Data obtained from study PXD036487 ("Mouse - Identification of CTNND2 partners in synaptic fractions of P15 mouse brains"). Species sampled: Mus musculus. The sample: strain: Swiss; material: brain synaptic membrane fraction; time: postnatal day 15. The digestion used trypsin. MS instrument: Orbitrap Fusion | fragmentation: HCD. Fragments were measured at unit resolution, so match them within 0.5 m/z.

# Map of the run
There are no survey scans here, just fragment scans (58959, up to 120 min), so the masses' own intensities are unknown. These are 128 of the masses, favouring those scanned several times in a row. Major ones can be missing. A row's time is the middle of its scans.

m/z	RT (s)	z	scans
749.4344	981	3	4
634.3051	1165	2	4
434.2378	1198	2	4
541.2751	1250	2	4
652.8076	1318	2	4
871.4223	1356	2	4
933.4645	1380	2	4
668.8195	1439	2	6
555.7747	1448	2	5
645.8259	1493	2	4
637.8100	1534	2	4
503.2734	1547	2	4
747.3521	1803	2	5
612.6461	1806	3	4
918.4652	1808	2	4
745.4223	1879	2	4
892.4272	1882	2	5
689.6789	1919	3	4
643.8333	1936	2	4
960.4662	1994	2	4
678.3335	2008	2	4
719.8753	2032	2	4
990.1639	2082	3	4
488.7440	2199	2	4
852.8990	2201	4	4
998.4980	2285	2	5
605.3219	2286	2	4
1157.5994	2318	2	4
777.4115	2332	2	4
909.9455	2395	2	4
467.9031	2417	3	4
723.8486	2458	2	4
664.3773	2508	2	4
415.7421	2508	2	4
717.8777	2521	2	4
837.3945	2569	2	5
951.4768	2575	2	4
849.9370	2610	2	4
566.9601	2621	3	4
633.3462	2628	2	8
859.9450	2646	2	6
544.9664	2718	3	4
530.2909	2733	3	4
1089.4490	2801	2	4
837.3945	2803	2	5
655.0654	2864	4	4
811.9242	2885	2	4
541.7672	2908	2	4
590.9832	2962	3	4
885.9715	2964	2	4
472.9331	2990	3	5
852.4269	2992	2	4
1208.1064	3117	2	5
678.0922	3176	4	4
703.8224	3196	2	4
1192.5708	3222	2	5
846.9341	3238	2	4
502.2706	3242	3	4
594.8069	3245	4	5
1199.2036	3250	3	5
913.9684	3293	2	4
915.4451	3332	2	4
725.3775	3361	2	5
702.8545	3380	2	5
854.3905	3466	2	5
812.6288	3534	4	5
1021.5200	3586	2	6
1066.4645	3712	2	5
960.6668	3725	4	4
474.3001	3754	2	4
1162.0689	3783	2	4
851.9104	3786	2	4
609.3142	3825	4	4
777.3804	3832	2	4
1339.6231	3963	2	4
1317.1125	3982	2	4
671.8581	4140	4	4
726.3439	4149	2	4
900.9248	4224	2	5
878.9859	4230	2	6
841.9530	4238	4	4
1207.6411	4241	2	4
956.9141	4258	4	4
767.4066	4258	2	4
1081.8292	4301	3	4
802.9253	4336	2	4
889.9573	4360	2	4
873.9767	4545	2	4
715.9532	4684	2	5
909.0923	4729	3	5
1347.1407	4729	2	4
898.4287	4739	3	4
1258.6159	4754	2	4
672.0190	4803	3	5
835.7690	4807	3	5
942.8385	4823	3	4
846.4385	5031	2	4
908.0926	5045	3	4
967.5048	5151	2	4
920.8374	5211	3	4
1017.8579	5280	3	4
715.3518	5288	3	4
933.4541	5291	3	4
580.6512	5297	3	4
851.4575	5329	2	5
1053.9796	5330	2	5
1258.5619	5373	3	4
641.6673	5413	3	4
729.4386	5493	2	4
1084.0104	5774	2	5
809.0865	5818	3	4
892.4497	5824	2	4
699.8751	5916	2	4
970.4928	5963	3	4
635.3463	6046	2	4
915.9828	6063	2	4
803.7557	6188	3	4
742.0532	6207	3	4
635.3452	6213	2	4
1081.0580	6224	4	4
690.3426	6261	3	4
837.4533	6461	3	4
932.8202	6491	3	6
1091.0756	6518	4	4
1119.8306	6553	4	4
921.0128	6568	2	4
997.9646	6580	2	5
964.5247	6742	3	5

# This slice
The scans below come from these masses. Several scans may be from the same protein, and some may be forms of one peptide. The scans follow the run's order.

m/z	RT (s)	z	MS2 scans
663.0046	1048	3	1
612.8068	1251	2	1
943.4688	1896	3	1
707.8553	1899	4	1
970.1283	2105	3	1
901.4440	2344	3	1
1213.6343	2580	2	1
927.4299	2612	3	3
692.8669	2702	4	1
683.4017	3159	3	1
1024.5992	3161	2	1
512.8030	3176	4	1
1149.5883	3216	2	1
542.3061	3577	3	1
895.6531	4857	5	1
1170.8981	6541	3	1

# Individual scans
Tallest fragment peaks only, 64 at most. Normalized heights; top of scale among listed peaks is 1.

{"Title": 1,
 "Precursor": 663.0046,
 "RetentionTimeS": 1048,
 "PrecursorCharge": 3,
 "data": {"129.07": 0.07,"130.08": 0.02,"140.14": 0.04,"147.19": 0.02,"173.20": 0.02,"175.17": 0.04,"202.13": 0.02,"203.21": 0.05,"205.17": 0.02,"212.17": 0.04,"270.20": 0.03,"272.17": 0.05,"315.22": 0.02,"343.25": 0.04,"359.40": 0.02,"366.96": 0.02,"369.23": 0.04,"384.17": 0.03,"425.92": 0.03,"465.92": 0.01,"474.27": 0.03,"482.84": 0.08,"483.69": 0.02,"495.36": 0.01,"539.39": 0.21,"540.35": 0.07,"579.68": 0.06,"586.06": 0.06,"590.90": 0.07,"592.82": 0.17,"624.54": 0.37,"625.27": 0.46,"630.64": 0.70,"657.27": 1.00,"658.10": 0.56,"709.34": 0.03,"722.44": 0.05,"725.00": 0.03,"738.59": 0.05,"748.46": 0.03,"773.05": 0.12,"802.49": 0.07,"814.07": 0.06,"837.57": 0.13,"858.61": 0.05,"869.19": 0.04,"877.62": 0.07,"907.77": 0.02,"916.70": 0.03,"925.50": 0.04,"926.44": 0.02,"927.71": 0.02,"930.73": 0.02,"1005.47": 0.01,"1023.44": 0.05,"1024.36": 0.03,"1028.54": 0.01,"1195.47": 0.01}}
Peak annotations: 175.17 -> y1 | 272.17 -> y2 | 343.25 -> y3 | 539.39 -> y5 | 270.20 -> y5(2+) | 1023.44 -> y9 | 738.59 -> y13(2+) | 802.49 -> y14(2+) | 592.82 -> y16(3+) | 212.17 -> b2 | 384.17 -> b4 | 369.23 -> b7(2+) | 482.84 -> b9(2+) | 590.90 -> b11(2+) | 773.05 -> b14(2+) | 925.50 -> y9-H3PO4 | 814.07 -> b15-H2O(2+) | 625.27 -> y17(3+) or y12-H3PO4(2+) | 630.64 -> p-H3PO4(3+) | 657.27 -> p-H2O(3+) | 540.35 -> y5+i | 926.44 -> y9-H3PO4+i | 1024.36 -> y9+i
Peptide call: NPGDKKPVKSETS(+79.97)PVAPR 85%; NPGDKKPVKSET(+79.97)SPVAPR 10%
The doubt is over which residue is modified.
From: Rap guanine nucleotide exchange factor 2 (Rapgef2, Q8CHG7)

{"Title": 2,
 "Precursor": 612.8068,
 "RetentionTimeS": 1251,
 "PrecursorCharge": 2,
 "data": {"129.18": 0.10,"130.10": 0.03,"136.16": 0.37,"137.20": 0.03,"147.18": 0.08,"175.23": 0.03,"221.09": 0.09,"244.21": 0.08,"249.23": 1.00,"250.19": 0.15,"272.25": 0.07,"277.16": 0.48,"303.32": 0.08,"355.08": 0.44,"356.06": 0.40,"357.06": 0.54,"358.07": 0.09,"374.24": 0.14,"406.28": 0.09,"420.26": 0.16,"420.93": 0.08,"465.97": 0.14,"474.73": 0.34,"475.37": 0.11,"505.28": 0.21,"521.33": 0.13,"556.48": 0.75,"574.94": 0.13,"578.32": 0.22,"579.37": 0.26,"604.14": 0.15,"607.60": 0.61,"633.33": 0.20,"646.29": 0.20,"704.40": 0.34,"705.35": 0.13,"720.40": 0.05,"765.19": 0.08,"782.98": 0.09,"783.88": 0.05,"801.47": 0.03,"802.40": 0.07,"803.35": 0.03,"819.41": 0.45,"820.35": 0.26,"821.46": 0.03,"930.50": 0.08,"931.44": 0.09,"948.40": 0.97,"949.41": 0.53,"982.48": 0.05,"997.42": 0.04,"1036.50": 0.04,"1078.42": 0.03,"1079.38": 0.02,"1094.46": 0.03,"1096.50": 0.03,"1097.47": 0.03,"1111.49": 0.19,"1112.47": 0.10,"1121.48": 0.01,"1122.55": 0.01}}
Peak annotations: 147.18 -> y1 | 303.32 -> y2 | 374.24 -> y3 | 505.28 -> y4 | 633.33 -> y5 | 704.40 -> y6 | 819.41 -> y7 | 948.40 -> y8 | 474.73 -> y8(2+) | 1111.49 -> y9 | 556.48 -> y9(2+) | 277.16 -> b2 | 406.28 -> b3 | 521.33 -> b4 | 720.40 -> b6 | 1078.42 -> b9 | 129.18 -> y1-H2O | 801.47 -> y7-H2O | 802.40 -> y7-NH3 | 930.50 -> y8-H2O | 931.44 -> y8-NH3 | 465.97 -> y8-H2O(2+) | 1094.46 -> y9-NH3 | 249.23 -> a2 | 136.16 -> imm(Y) | 705.35 -> y6+i | 803.35 -> y7-NH3+i | 820.35 -> y7+i | 949.41 -> y8+i | 1079.38 -> b9+i | 1112.47 -> y9+i
Peptide call: LYEDAQMARK 99%
From: Rap guanine nucleotide exchange factor 2 (Rapgef2, Q8CHG7)

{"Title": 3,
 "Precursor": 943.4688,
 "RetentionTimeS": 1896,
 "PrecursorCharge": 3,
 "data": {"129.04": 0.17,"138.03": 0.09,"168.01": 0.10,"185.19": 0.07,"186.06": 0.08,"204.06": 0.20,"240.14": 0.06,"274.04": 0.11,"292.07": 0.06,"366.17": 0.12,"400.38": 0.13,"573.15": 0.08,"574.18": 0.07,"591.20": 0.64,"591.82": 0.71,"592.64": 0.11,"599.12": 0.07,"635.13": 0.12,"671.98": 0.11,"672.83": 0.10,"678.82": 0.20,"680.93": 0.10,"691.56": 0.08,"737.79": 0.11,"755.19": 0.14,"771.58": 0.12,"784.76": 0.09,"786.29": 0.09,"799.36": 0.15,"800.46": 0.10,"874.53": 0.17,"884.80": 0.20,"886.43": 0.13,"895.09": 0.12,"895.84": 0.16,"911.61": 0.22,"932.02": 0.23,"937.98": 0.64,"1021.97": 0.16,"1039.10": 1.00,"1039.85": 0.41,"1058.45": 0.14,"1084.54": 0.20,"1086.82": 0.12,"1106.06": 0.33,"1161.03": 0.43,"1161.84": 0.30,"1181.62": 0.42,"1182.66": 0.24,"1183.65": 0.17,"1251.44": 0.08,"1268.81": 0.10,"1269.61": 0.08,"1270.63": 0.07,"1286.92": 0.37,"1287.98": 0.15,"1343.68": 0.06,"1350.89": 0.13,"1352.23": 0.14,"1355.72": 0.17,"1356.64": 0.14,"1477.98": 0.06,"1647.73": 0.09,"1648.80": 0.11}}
Peak annotations: 799.36 -> y7 | 886.43 -> y8 | 1084.54 -> y10 | 1181.62 -> y11 | 591.82 -> y11(2+) | 1268.81 -> y12 | 635.13 -> y12(2+) | 1355.72 -> y13 | 678.82 -> y13(2+) | 1021.97 -> y20(2+) | 1286.92 -> y25(2+) | 1350.89 -> y26(2+) | 786.29 -> b7 | 1058.45 -> b10 | 573.15 -> b11(2+) | 680.93 -> b13(2+) | 737.79 -> b14(2+) | 1647.73 -> b16 | 240.14 -> b2-NH3 | 1343.68 -> b13-NH3 | 671.98 -> b13-H2O(2+) | 129.04 -> y1-H2O or b2(2+) | 400.38 -> y3 or y7(2+) | 1182.66 -> y11+i | 1269.61 -> y12+i | 1356.64 -> y13+i | 1648.80 -> b16+i
Peptide call: KQAEDTISNASSQLSSPPTSPQSSPRK 99%
From: Rap guanine nucleotide exchange factor 2 (Rapgef2, Q8CHG7)

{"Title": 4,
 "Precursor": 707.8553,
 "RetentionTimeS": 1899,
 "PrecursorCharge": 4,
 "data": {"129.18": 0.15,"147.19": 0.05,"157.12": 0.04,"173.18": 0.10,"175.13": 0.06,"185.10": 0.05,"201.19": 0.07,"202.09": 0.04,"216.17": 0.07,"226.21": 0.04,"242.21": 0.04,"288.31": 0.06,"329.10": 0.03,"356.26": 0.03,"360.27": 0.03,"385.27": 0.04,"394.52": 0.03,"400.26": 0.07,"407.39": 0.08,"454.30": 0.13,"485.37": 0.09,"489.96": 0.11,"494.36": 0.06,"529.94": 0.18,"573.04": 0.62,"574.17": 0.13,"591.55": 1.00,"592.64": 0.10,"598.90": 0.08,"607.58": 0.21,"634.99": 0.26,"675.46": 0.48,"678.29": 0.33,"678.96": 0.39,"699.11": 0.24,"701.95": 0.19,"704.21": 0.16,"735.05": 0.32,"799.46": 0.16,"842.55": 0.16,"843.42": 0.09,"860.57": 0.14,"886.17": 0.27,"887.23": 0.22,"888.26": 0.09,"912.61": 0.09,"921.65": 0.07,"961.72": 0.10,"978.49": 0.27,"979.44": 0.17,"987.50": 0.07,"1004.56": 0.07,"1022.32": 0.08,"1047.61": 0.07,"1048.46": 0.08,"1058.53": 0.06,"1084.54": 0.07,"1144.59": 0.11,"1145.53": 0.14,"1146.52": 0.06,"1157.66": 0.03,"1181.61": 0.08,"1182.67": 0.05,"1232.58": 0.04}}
The same neutral mass as scan 3, in a different charge state and at about the same time. Recurring here: that scan's b10, b11(2+), y10, y11, y12(2+) and y20(2+).
Peak annotations: 1084.54 -> y10 | 1181.61 -> y11 | 634.99 -> y12(2+) | 678.29 -> y13(2+) | 735.05 -> y14(2+) | 842.55 -> y16(2+) | 978.49 -> y19(2+) | 1022.32 -> y20(2+) | 129.18 -> b2(2+) | 1058.53 -> b10 | 529.94 -> b10(2+) | 1145.53 -> b11 | 573.04 -> b11(2+) | 1232.58 -> b12 | 886.17 -> y8 or y17(2+) | 1146.52 -> b11+i | 1182.67 -> y11+i
Peptide call: KQAEDTISNASSQLSSPPTSPQSSPRK 99%
From: Rap guanine nucleotide exchange factor 2 (Rapgef2, Q8CHG7)

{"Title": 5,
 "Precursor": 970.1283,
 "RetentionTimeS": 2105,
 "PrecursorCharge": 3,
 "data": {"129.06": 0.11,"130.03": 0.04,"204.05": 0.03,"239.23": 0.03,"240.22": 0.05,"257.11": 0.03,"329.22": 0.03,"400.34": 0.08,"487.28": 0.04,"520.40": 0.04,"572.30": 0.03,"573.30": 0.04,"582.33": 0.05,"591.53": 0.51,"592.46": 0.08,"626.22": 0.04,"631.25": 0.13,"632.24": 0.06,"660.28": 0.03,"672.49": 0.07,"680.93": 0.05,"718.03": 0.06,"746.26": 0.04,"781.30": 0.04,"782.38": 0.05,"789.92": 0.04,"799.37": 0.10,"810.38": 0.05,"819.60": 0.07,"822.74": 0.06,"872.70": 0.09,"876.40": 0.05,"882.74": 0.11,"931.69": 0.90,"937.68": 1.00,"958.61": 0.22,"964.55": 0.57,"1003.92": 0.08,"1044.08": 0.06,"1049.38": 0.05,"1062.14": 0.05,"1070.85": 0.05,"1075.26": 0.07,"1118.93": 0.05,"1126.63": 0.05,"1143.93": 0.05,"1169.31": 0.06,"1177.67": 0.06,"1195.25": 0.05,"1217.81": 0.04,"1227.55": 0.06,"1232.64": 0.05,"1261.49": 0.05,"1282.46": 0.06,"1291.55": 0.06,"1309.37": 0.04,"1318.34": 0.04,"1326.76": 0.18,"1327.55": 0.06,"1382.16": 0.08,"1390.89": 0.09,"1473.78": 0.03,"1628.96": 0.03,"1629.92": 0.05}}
Against scan 4, the neutral mass is about 79.97 Da heavier. Shared peaks include that scan's b11(2+) and b12. Shifted by that mass, divided by the ion's charge: scan 4's y11 to 1261.49, y16(2+) to 882.74, y20(2+) to 1062.14.
Peak annotations: 400.34 -> y3 | 487.28 -> y4 | 799.37 -> y7 | 1261.49 -> y11 | 631.25 -> y11(2+) | 882.74 -> y16(2+) | 1062.14 -> y20(2+) | 1169.31 -> y22(2+) | 1326.76 -> y25(2+) | 1390.89 -> y26(2+) | 257.11 -> b2 | 572.30 -> b5 | 573.30 -> b11(2+) | 1232.64 -> b12 | 680.93 -> b13(2+) | 1473.78 -> b14 | 872.70 -> b17(2+) | 782.38 -> y7-NH3 | 1049.38 -> y9-H2O | 582.33 -> y11-H3PO4(2+) | 789.92 -> y15-H3PO4(2+) | 1177.67 -> y23-H3PO4(2+) | 239.23 -> b2-H2O | 240.22 -> b2-NH3 | 129.06 -> y1-H2O or b2(2+) | 937.68 -> p-H3PO4(3+) | 964.55 -> p-H2O(3+)
Peptide call: KQAEDTISNASSQLSSPPTS(+79.97)PQSSPRK 75%; KQAEDTISNASSQLSSPPT(+79.97)SPQSSPRK 10%; other 15%
The doubt is over which residue is modified.
From: Rap guanine nucleotide exchange factor 2 (Rapgef2, Q8CHG7)

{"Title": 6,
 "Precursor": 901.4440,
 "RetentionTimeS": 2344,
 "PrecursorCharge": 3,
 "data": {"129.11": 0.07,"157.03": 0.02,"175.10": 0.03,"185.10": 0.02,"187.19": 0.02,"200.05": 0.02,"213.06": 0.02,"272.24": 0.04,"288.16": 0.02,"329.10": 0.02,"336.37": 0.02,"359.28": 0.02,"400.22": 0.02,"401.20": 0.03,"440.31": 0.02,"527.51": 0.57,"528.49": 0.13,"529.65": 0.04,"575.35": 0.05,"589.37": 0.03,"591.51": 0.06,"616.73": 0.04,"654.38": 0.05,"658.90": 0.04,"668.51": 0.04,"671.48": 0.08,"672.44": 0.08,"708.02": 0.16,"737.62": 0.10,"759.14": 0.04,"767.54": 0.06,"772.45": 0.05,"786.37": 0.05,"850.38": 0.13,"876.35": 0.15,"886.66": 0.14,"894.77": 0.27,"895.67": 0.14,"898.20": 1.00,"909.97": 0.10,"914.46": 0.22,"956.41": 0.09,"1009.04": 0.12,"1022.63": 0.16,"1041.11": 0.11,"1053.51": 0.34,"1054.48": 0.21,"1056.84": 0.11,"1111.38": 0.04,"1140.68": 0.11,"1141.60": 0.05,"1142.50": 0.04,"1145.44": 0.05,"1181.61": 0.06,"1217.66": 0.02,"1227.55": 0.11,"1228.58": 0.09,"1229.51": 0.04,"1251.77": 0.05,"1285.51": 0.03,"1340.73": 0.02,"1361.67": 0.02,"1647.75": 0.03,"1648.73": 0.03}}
Peak annotations: 175.10 -> y1 | 272.24 -> y2 | 359.28 -> y3 | 956.41 -> y9 | 1053.51 -> y10 | 527.51 -> y10(2+) | 1140.68 -> y11 | 1227.55 -> y12 | 1340.73 -> y13 | 914.46 -> y18(2+) | 129.11 -> b2(2+) | 786.37 -> b7 | 1145.44 -> b11 | 616.73 -> b12(2+) | 737.62 -> b14(2+) | 1647.75 -> b16 | 157.03 -> y1-H2O | 654.38 -> y6-NH3 | 1056.84 -> y21-NH3(2+) | 894.77 -> p-H2O(3+) | 1054.48 -> y10+i | 1141.60 -> y11+i | 1228.58 -> y12+i | 1648.73 -> b16+i
Peptide call: KQAEDTISNASSQLSSPPTSPQSSPR isolated at M+2 98%
From: Rap guanine nucleotide exchange factor 2 (Rapgef2, Q8CHG7)

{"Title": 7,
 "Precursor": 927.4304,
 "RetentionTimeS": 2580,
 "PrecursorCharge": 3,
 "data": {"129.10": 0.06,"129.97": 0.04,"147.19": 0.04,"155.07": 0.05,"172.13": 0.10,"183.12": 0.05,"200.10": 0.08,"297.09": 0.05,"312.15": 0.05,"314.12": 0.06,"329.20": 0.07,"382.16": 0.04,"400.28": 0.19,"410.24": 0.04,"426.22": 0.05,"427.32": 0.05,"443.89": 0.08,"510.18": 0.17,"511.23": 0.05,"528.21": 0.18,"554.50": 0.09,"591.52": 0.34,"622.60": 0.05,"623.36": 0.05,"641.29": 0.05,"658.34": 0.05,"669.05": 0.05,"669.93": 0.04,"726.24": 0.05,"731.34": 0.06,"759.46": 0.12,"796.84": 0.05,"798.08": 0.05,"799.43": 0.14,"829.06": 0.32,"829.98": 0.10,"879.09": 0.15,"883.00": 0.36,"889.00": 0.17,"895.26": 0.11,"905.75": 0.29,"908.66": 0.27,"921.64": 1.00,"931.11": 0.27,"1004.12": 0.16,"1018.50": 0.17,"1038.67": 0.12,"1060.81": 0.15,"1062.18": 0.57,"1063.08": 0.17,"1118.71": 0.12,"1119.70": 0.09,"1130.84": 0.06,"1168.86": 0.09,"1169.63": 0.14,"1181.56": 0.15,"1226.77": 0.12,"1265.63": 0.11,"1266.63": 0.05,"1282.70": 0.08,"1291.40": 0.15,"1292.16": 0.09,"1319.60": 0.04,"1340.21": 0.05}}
Against scan 3, the neutral mass is about 48.12 Da lighter. Recurring here: that scan's y7, y11 and y11(2+).
Peak annotations: 147.19 -> y1 | 400.28 -> y3 | 799.43 -> y7 | 1181.56 -> y11 | 591.52 -> y11(2+) | 1018.50 -> y19(2+) | 1062.18 -> y20(2+) | 1118.71 -> y21(2+) | 1168.86 -> y22(2+) | 1226.77 -> y23(2+) | 1291.40 -> y24(2+) | 200.10 -> b2 | 329.20 -> b3 | 658.34 -> b6 | 129.10 -> y1-H2O | 382.16 -> y3-H2O | 183.12 -> b2-NH3 | 312.15 -> b3-NH3 | 426.22 -> b4-H2O | 528.21 -> b5-NH3 | 172.13 -> a2 | 895.26 -> p-H3PO4(3+) | 921.64 -> p-H2O(3+)
Peptide call: QAEDTISNASSQLSS(+79.97)PPTSPQSSPRK 65%; QAEDTISNASSQLS(+79.97)SPPTSPQSSPRK 20%; other 15%
The doubt is over which residue is modified.
From: Rap guanine nucleotide exchange factor 2 (Rapgef2, Q8CHG7), if the peptide is right

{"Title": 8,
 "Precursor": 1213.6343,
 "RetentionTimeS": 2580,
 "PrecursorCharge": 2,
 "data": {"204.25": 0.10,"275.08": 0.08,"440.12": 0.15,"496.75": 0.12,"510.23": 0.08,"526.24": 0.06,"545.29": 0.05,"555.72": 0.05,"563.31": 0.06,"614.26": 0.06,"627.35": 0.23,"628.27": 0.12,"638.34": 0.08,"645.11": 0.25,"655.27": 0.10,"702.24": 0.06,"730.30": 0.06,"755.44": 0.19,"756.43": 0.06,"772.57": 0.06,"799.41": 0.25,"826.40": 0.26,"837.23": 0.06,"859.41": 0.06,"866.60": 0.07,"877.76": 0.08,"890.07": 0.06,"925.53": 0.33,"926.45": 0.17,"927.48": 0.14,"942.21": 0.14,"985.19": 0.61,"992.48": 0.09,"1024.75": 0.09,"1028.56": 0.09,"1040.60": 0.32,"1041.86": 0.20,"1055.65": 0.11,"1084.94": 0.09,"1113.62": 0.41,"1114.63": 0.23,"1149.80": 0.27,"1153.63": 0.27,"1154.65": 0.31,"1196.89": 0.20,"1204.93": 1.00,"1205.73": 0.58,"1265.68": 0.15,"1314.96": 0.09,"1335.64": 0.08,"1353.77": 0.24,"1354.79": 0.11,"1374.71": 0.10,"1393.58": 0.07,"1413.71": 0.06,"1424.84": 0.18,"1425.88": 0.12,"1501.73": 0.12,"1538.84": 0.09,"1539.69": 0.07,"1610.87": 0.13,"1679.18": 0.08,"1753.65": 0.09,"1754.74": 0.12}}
Peak annotations: 275.08 -> y2 | 526.24 -> y5 | 627.35 -> y6 | 755.44 -> y7 | 826.40 -> y8 | 925.53 -> y9 | 1040.60 -> y10 | 1153.63 -> y11 | 1353.77 -> y13 | 1424.84 -> y14 | 1538.84 -> y15 | 877.76 -> y18(2+) | 985.19 -> y20(2+) | 1041.86 -> y21(2+) | 1084.94 -> y22(2+) | 1113.62 -> y23(2+) | 545.29 -> b6 | 730.30 -> b8 | 1501.73 -> b16 | 440.12 -> b5-H2O | 655.27 -> b7-H2O | 799.41 -> b9-H2O | 1204.93 -> p-H2O(2+) | 628.27 -> y6+i | 756.43 -> y7+i | 926.45 -> y9+i | 1354.79 -> y13+i | 1425.88 -> y14+i | 1539.69 -> y15+i
Peptide call: SLGSLSQGSANATVLDVAQTGGHKK 99%
From: Rap guanine nucleotide exchange factor 2 (Rapgef2, Q8CHG7)

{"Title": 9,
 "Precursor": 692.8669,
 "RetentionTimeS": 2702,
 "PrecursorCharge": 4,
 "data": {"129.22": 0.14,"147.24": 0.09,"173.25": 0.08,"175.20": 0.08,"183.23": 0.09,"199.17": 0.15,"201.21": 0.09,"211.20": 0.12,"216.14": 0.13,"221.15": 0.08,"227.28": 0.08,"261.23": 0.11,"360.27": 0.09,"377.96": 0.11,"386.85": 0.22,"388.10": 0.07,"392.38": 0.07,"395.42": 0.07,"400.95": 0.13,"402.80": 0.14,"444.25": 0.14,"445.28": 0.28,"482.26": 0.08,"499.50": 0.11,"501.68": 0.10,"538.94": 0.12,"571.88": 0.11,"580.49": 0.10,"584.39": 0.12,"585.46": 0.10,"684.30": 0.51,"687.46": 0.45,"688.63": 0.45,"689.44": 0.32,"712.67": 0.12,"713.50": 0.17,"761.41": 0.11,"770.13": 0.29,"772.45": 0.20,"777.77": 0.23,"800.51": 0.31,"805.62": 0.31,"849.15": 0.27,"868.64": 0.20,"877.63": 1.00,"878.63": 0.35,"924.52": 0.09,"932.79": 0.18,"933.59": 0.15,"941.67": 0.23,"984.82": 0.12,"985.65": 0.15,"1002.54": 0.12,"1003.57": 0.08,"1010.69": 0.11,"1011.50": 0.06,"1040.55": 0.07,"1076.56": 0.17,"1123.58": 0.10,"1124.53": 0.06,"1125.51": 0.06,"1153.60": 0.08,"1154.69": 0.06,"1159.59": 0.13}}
Relative to scan 8, the neutral mass is about 342.18 Da heavier. The peaks in common include scan 8's y10, y11 and y18(2+).
Peak annotations: 147.24 -> y1 | 1040.55 -> y10 | 1153.60 -> y11 | 770.13 -> y15(2+) | 805.62 -> y16(2+) | 849.15 -> y17(2+) | 877.63 -> y18(2+) | 941.67 -> y19(2+) | 687.46 -> b6 | 800.51 -> b7 | 400.95 -> b7(2+) | 444.25 -> b8(2+) | 1159.59 -> b11 | 580.49 -> b11(2+) | 395.42 -> y3-NH3 | 772.45 -> a7 | 1154.69 -> y11+i
Peptide call: WRSLGSLSQGSANATVLDVAQTGGHKK 90%
From: Rap guanine nucleotide exchange factor 2 (Rapgef2, Q8CHG7)

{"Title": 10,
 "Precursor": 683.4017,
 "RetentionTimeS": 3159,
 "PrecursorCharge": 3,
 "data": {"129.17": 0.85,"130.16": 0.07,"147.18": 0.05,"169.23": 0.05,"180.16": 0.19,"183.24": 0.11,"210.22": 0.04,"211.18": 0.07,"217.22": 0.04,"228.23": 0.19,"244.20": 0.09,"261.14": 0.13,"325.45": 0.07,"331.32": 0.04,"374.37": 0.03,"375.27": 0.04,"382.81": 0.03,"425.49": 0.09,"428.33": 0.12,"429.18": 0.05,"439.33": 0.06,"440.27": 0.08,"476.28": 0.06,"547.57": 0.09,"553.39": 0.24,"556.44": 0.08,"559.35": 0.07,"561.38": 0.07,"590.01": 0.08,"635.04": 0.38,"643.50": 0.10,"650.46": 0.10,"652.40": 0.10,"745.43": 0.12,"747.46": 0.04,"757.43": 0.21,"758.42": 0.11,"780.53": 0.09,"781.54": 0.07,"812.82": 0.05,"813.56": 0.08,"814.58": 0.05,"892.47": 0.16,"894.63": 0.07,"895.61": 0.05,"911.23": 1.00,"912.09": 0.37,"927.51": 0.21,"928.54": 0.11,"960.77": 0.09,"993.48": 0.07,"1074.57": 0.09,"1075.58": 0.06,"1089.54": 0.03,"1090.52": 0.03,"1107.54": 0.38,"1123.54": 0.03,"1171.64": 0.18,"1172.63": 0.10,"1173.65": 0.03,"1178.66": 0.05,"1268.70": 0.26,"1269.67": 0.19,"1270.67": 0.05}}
Peak annotations: 147.18 -> y1 | 331.32 -> y3 | 556.44 -> y5 | 643.50 -> y6 | 757.43 -> y7 | 927.51 -> y9 | 1074.57 -> y10 | 1171.64 -> y11 | 1268.70 -> y12 | 635.04 -> y12(2+) | 812.82 -> y15(2+) | 911.23 -> y17(2+) | 960.77 -> y18(2+) | 228.23 -> b2 | 780.53 -> b7 | 439.33 -> b8(2+) | 561.38 -> b10(2+) | 1178.66 -> b11 | 590.01 -> b11(2+) | 129.17 -> y1-H2O | 210.22 -> b2-H2O | 211.18 -> b2-NH3 | 650.46 -> b6-NH3 | 758.42 -> y7+i | 928.54 -> y9+i | 1075.58 -> y10+i | 1172.63 -> y11+i | 1269.67 -> y12+i
Peptide call: KVPVKDLPPFGINSPQALK 99%
From: Rap guanine nucleotide exchange factor 2 (Rapgef2, Q8CHG7)

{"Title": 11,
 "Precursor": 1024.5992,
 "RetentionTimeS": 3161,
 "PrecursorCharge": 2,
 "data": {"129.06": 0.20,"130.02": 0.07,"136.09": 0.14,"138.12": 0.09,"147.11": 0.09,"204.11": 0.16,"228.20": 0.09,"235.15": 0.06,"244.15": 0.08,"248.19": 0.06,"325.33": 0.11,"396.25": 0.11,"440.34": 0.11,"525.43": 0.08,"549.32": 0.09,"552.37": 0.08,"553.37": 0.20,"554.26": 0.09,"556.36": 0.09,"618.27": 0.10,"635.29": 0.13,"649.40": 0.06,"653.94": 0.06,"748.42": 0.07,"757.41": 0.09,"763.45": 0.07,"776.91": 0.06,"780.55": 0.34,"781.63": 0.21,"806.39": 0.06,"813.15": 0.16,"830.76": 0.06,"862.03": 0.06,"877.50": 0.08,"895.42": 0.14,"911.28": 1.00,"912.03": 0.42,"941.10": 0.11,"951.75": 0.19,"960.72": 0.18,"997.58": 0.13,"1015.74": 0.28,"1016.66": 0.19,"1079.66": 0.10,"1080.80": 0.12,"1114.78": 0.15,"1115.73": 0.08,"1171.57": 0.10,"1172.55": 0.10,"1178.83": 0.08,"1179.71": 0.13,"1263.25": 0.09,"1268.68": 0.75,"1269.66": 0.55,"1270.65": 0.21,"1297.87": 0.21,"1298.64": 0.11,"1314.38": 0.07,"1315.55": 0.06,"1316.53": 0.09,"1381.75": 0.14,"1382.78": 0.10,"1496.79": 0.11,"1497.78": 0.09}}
Same neutral mass as scan 10, at another charge and at about the same time. Recurring here: that scan's y1, y5, y7, y11, y12, y15(2+), y17(2+) and y18(2+).
Peak annotations: 147.11 -> y1 | 556.36 -> y5 | 757.41 -> y7 | 1171.57 -> y11 | 1268.68 -> y12 | 1381.75 -> y13 | 1496.79 -> y14 | 813.15 -> y15(2+) | 911.28 -> y17(2+) | 960.72 -> y18(2+) | 228.20 -> b2 | 325.33 -> b3 | 552.37 -> b5 | 780.55 -> b7 | 877.50 -> b8 | 1178.83 -> b11 | 129.06 -> y1-H2O | 649.40 -> b6-H2O | 763.45 -> b7-NH3 | 396.25 -> a4 | 951.75 -> b18(2+) or y18-H2O(2+) | 1015.74 -> p-H2O(2+) | 781.63 -> b7+i | 1269.66 -> y12+i | 1382.78 -> y13+i | 1497.78 -> y14+i
Peptide call: KVPVKDLPPFGINSPQALK 99%
From: Rap guanine nucleotide exchange factor 2 (Rapgef2, Q8CHG7)

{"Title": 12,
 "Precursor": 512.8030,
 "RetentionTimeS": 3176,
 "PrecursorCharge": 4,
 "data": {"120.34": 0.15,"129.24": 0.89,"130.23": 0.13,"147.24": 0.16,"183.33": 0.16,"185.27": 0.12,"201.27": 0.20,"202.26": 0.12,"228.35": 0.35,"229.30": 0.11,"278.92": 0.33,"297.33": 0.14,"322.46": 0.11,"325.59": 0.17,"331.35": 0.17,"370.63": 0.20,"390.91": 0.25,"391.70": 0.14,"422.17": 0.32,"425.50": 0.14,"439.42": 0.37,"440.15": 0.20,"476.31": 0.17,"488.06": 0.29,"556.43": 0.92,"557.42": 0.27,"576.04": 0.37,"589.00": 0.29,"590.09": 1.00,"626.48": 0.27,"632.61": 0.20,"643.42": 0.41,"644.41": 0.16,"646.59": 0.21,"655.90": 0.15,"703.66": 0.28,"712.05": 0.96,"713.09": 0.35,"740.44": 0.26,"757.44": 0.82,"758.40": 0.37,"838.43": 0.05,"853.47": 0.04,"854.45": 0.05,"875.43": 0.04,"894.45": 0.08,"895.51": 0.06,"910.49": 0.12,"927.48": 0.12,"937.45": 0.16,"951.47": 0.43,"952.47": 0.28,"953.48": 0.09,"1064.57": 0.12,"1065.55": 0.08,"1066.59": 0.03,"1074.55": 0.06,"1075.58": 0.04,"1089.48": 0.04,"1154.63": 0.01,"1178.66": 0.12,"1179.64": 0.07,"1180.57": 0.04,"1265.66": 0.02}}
The same neutral mass as scan 10, in a different charge state and at about the same time. Shared peaks include scan 10's b11(2+), y1, y3, y5, y6, y7, y9 and y10.
Peak annotations: 147.24 -> y1 | 331.35 -> y3 | 556.43 -> y5 | 278.92 -> y5(2+) | 643.42 -> y6 | 322.46 -> y6(2+) | 757.44 -> y7 | 927.48 -> y9 | 1074.55 -> y10 | 228.35 -> b2 | 390.91 -> b7(2+) | 439.42 -> b8(2+) | 488.06 -> b9(2+) | 1178.66 -> b11 | 590.09 -> b11(2+) | 646.59 -> b12(2+) | 703.66 -> b13(2+) | 951.47 -> b18(2+) | 129.24 -> y1-H2O | 297.33 -> a3 | 120.34 -> imm(F) | 557.42 -> y5+i | 644.41 -> y6+i | 758.40 -> y7+i | 1075.58 -> y10+i | 1179.64 -> b11+i
Peptide call: KVPVKDLPPFGINSPQALK 99%
From: Rap guanine nucleotide exchange factor 2 (Rapgef2, Q8CHG7)

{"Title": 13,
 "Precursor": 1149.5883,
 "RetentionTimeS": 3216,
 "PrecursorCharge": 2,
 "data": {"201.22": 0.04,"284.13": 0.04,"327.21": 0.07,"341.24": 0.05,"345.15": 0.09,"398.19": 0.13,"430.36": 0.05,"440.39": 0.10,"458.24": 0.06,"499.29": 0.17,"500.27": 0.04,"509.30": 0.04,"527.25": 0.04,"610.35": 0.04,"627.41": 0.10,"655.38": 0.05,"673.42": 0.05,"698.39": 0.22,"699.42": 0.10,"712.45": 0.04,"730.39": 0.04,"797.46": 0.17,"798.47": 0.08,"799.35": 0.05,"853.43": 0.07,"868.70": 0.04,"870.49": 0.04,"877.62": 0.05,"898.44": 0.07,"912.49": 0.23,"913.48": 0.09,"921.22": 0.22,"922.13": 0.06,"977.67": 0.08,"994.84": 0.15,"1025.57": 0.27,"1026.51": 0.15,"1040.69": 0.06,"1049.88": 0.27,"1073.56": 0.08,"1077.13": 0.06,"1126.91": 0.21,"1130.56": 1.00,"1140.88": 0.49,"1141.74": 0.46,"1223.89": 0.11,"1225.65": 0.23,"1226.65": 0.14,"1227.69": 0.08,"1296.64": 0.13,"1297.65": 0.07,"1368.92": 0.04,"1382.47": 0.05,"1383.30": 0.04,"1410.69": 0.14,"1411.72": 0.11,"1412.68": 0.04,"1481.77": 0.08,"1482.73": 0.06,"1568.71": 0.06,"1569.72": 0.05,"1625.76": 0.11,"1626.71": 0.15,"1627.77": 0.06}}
Compared with scan 8, the neutral mass is about 128.09 Da lighter. Recurring here: scan 8's b8. Moved by the same mass: that scan's y5 to 398.19 (y4 here), y6 to 499.29 (y5 here), y7 to 627.41 (y6 here), y8 to 698.39 (y7 here), y9 to 797.46 (y8 here).
Peak annotations: 284.13 -> y2 | 341.24 -> y3 | 398.19 -> y4 | 499.29 -> y5 | 627.41 -> y6 | 698.39 -> y7 | 797.46 -> y8 | 912.49 -> y9 | 1025.57 -> y10 | 1225.65 -> y12 | 1296.64 -> y13 | 1410.69 -> y14 | 1481.77 -> y15 | 1568.71 -> y16 | 1625.76 -> y17 | 877.62 -> y18(2+) | 921.22 -> y19(2+) | 977.67 -> y20(2+) | 1049.88 -> y22(2+) | 201.22 -> b2 | 345.15 -> b4 | 458.24 -> b5 | 673.42 -> b7 | 730.39 -> b8 | 1073.56 -> b12 | 610.35 -> y6-NH3 | 1040.69 -> y22-H2O(2+) | 327.21 -> b4-H2O | 440.39 -> b5-H2O | 527.25 -> b6-H2O | 655.38 -> b7-H2O | 712.45 -> b8-H2O | 870.49 -> b10-H2O | 430.36 -> a5 | 1140.88 -> p-H2O(2+) | 500.27 -> y5+i | 699.42 -> y7+i | 798.47 -> y8+i | 913.48 -> y9+i | 1026.51 -> y10+i | 1226.65 -> y12+i | 1297.65 -> y13+i | 1411.72 -> y14+i | 1482.73 -> y15+i | 1569.72 -> y16+i
Peptide call: SLGSLSQGSANATVLDVAQTGGHK 99%
From: Rap guanine nucleotide exchange factor 2 (Rapgef2, Q8CHG7)

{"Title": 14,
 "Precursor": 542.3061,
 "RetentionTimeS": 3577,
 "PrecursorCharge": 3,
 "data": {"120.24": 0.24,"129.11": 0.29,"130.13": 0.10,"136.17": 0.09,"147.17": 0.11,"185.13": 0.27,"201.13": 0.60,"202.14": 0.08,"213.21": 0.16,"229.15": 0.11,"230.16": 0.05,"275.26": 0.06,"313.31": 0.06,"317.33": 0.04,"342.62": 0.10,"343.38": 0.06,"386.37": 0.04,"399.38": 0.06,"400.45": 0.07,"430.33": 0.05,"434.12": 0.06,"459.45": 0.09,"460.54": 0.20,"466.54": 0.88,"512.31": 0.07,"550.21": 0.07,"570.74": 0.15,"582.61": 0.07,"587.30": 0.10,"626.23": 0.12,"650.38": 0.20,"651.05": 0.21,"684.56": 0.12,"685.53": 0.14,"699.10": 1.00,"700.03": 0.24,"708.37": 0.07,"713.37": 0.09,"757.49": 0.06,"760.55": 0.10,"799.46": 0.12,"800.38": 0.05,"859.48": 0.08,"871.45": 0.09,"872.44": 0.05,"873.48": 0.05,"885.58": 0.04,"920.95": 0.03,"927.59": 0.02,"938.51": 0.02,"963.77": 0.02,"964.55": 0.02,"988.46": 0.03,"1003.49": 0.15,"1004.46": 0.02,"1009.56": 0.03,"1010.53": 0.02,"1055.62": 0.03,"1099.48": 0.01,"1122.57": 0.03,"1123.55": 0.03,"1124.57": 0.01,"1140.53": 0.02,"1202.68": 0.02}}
Peak annotations: 147.17 -> y1 | 275.26 -> y2 | 459.45 -> y4 | 684.56 -> y6 | 386.37 -> y7(2+) | 885.58 -> y8 | 1055.62 -> y10 | 1202.68 -> y11 | 650.38 -> y12(2+) | 699.10 -> y13(2+) | 466.54 -> y13(3+) | 229.15 -> b2 | 201.13 -> a2 | 120.24 -> imm(F)
Peptide call: DLPPFGINSPQALKK 99%
From: Rap guanine nucleotide exchange factor 2 (Rapgef2, Q8CHG7)

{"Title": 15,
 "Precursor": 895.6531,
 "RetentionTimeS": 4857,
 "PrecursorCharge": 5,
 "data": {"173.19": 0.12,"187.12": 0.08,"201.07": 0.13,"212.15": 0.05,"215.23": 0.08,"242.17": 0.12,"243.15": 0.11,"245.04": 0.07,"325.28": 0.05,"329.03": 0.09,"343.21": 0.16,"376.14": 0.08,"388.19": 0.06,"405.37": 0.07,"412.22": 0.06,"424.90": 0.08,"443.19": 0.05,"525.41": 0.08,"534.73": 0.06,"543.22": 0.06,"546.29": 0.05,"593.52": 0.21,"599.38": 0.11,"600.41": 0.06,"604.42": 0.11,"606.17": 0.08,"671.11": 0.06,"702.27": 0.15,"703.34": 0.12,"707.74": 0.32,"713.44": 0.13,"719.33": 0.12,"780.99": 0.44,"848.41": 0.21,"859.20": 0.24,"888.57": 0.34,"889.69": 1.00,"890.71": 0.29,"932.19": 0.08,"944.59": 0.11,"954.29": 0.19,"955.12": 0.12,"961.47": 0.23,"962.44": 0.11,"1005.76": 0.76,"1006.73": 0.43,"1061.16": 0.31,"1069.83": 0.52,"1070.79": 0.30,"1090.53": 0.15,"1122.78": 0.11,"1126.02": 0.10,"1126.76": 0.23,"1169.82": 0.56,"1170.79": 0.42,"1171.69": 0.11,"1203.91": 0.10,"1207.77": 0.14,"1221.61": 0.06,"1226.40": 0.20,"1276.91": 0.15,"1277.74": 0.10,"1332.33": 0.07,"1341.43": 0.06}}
Peak annotations: 343.21 -> y3 | 599.38 -> y5 | 1207.77 -> y11 | 604.42 -> y11(2+) | 889.69 -> y17(2+) | 954.29 -> y18(2+) | 1005.76 -> y19(2+) | 1069.83 -> y20(2+) | 713.44 -> y20(3+) | 1126.02 -> y21(2+) | 1169.82 -> y22(2+) | 1226.40 -> y23(2+) | 1276.91 -> y24(2+) | 405.37 -> b3 | 606.17 -> b5 | 719.33 -> b6 | 848.41 -> b7 | 424.90 -> b7(2+) | 961.47 -> b8 | 1090.53 -> b9 | 1221.61 -> b10 | 325.28 -> y3-H2O | 388.19 -> b3-NH3 | 702.27 -> b6-NH3 | 962.44 -> b8+i
Peptide call: QYLSNLELEMDEESLQTLSLQCEPATSTLPKNPGDKKPVK 90%
From: Rap guanine nucleotide exchange factor 2 (Rapgef2, Q8CHG7)

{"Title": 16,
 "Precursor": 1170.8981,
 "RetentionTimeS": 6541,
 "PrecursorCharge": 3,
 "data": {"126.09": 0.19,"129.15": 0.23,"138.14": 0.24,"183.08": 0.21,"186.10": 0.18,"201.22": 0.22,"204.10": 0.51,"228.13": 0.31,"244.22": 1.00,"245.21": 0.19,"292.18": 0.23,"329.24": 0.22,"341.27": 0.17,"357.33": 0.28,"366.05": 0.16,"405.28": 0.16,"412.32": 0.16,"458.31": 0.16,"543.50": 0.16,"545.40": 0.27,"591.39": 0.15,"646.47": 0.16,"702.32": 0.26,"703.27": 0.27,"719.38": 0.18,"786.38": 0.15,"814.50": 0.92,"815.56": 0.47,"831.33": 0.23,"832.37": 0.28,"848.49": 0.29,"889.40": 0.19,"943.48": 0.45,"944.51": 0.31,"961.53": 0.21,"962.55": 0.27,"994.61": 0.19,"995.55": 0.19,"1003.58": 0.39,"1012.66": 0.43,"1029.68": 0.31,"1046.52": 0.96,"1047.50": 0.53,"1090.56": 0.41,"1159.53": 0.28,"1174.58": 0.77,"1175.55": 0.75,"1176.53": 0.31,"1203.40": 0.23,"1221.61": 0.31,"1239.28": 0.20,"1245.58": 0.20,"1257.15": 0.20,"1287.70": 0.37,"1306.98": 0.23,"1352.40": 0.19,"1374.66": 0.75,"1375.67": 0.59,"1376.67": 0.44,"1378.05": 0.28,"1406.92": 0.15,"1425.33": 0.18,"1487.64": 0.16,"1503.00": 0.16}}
Relative to scan 15, the neutral mass is about 963.56 Da lighter. The peaks in common include scan 15's b3, b6, b7, b8, b9 and b10. Moved by the same mass: that scan's y11 to 244.22 (y2 here).
Peak annotations: 244.22 -> y2 | 357.33 -> y3 | 458.31 -> y4 | 545.40 -> y5 | 646.47 -> y6 | 814.50 -> y8 | 943.48 -> y9 | 1046.52 -> y10 | 1174.58 -> y11 | 1287.70 -> y12 | 1374.66 -> y13 | 292.18 -> b2 | 405.28 -> b3 | 719.38 -> b6 | 848.49 -> b7 | 961.53 -> b8 | 1090.56 -> b9 | 1221.61 -> b10 | 1012.66 -> b17(2+) | 129.15 -> y1-H2O | 702.32 -> b6-NH3 | 831.33 -> b7-NH3 | 1003.58 -> b17-H2O(2+) | 815.56 -> y8+i | 944.51 -> y9+i | 1047.50 -> y10+i | 1375.67 -> y13+i
Peptide call: QYLSNLELEMDEESLQTLSLQCEPATSTLPK 99%
From: Rap guanine nucleotide exchange factor 2 (Rapgef2, Q8CHG7)

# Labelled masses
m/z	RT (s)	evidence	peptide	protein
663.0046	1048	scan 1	NPGDKKPVKSETS(+79.97)PVAPR (site uncertain)	Rapgef2
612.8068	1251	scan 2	LYEDAQMARK	Rapgef2
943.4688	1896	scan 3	KQAEDTISNASSQLSSPPTSPQSSPRK	Rapgef2
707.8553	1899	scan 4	KQAEDTISNASSQLSSPPTSPQSSPRK	Rapgef2
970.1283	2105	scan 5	KQAEDTISNASSQLSSPPTS(+79.97)PQSSPRK (site uncertain)	Rapgef2
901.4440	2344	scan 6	KQAEDTISNASSQLSSPPTSPQSSPR isolated at M+2	Rapgef2
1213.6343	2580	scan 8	SLGSLSQGSANATVLDVAQTGGHKK	Rapgef2
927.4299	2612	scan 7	QAEDTISNASSQLSS(+79.97)PPTSPQSSPRK (uncertain)	Rapgef2, if the peptide is right
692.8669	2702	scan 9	WRSLGSLSQGSANATVLDVAQTGGHKK	Rapgef2
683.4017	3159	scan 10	KVPVKDLPPFGINSPQALK	Rapgef2
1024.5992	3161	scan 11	KVPVKDLPPFGINSPQALK	Rapgef2
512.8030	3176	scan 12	KVPVKDLPPFGINSPQALK	Rapgef2
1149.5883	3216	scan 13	SLGSLSQGSANATVLDVAQTGGHK	Rapgef2
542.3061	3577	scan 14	DLPPFGINSPQALKK	Rapgef2
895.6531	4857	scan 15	QYLSNLELEMDEESLQTLSLQCEPATSTLPKNPGDKKPVK	Rapgef2
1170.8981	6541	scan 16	QYLSNLELEMDEESLQTLSLQCEPATSTLPK	Rapgef2

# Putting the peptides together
- Scans 1, 2, 3, 4, 5, 6, 8, 9, 10, 11, 12, 13, 14, 15 and 16: 11 peptides of Rap guanine nucleotide exchange factor 2 (Rapgef2, Q8CHG7). These scans cover residues 928-954, 967-976, 979-1027, 1066-1085 and 1100-1126 of its 1496 residues. Scan 7 may belong here too.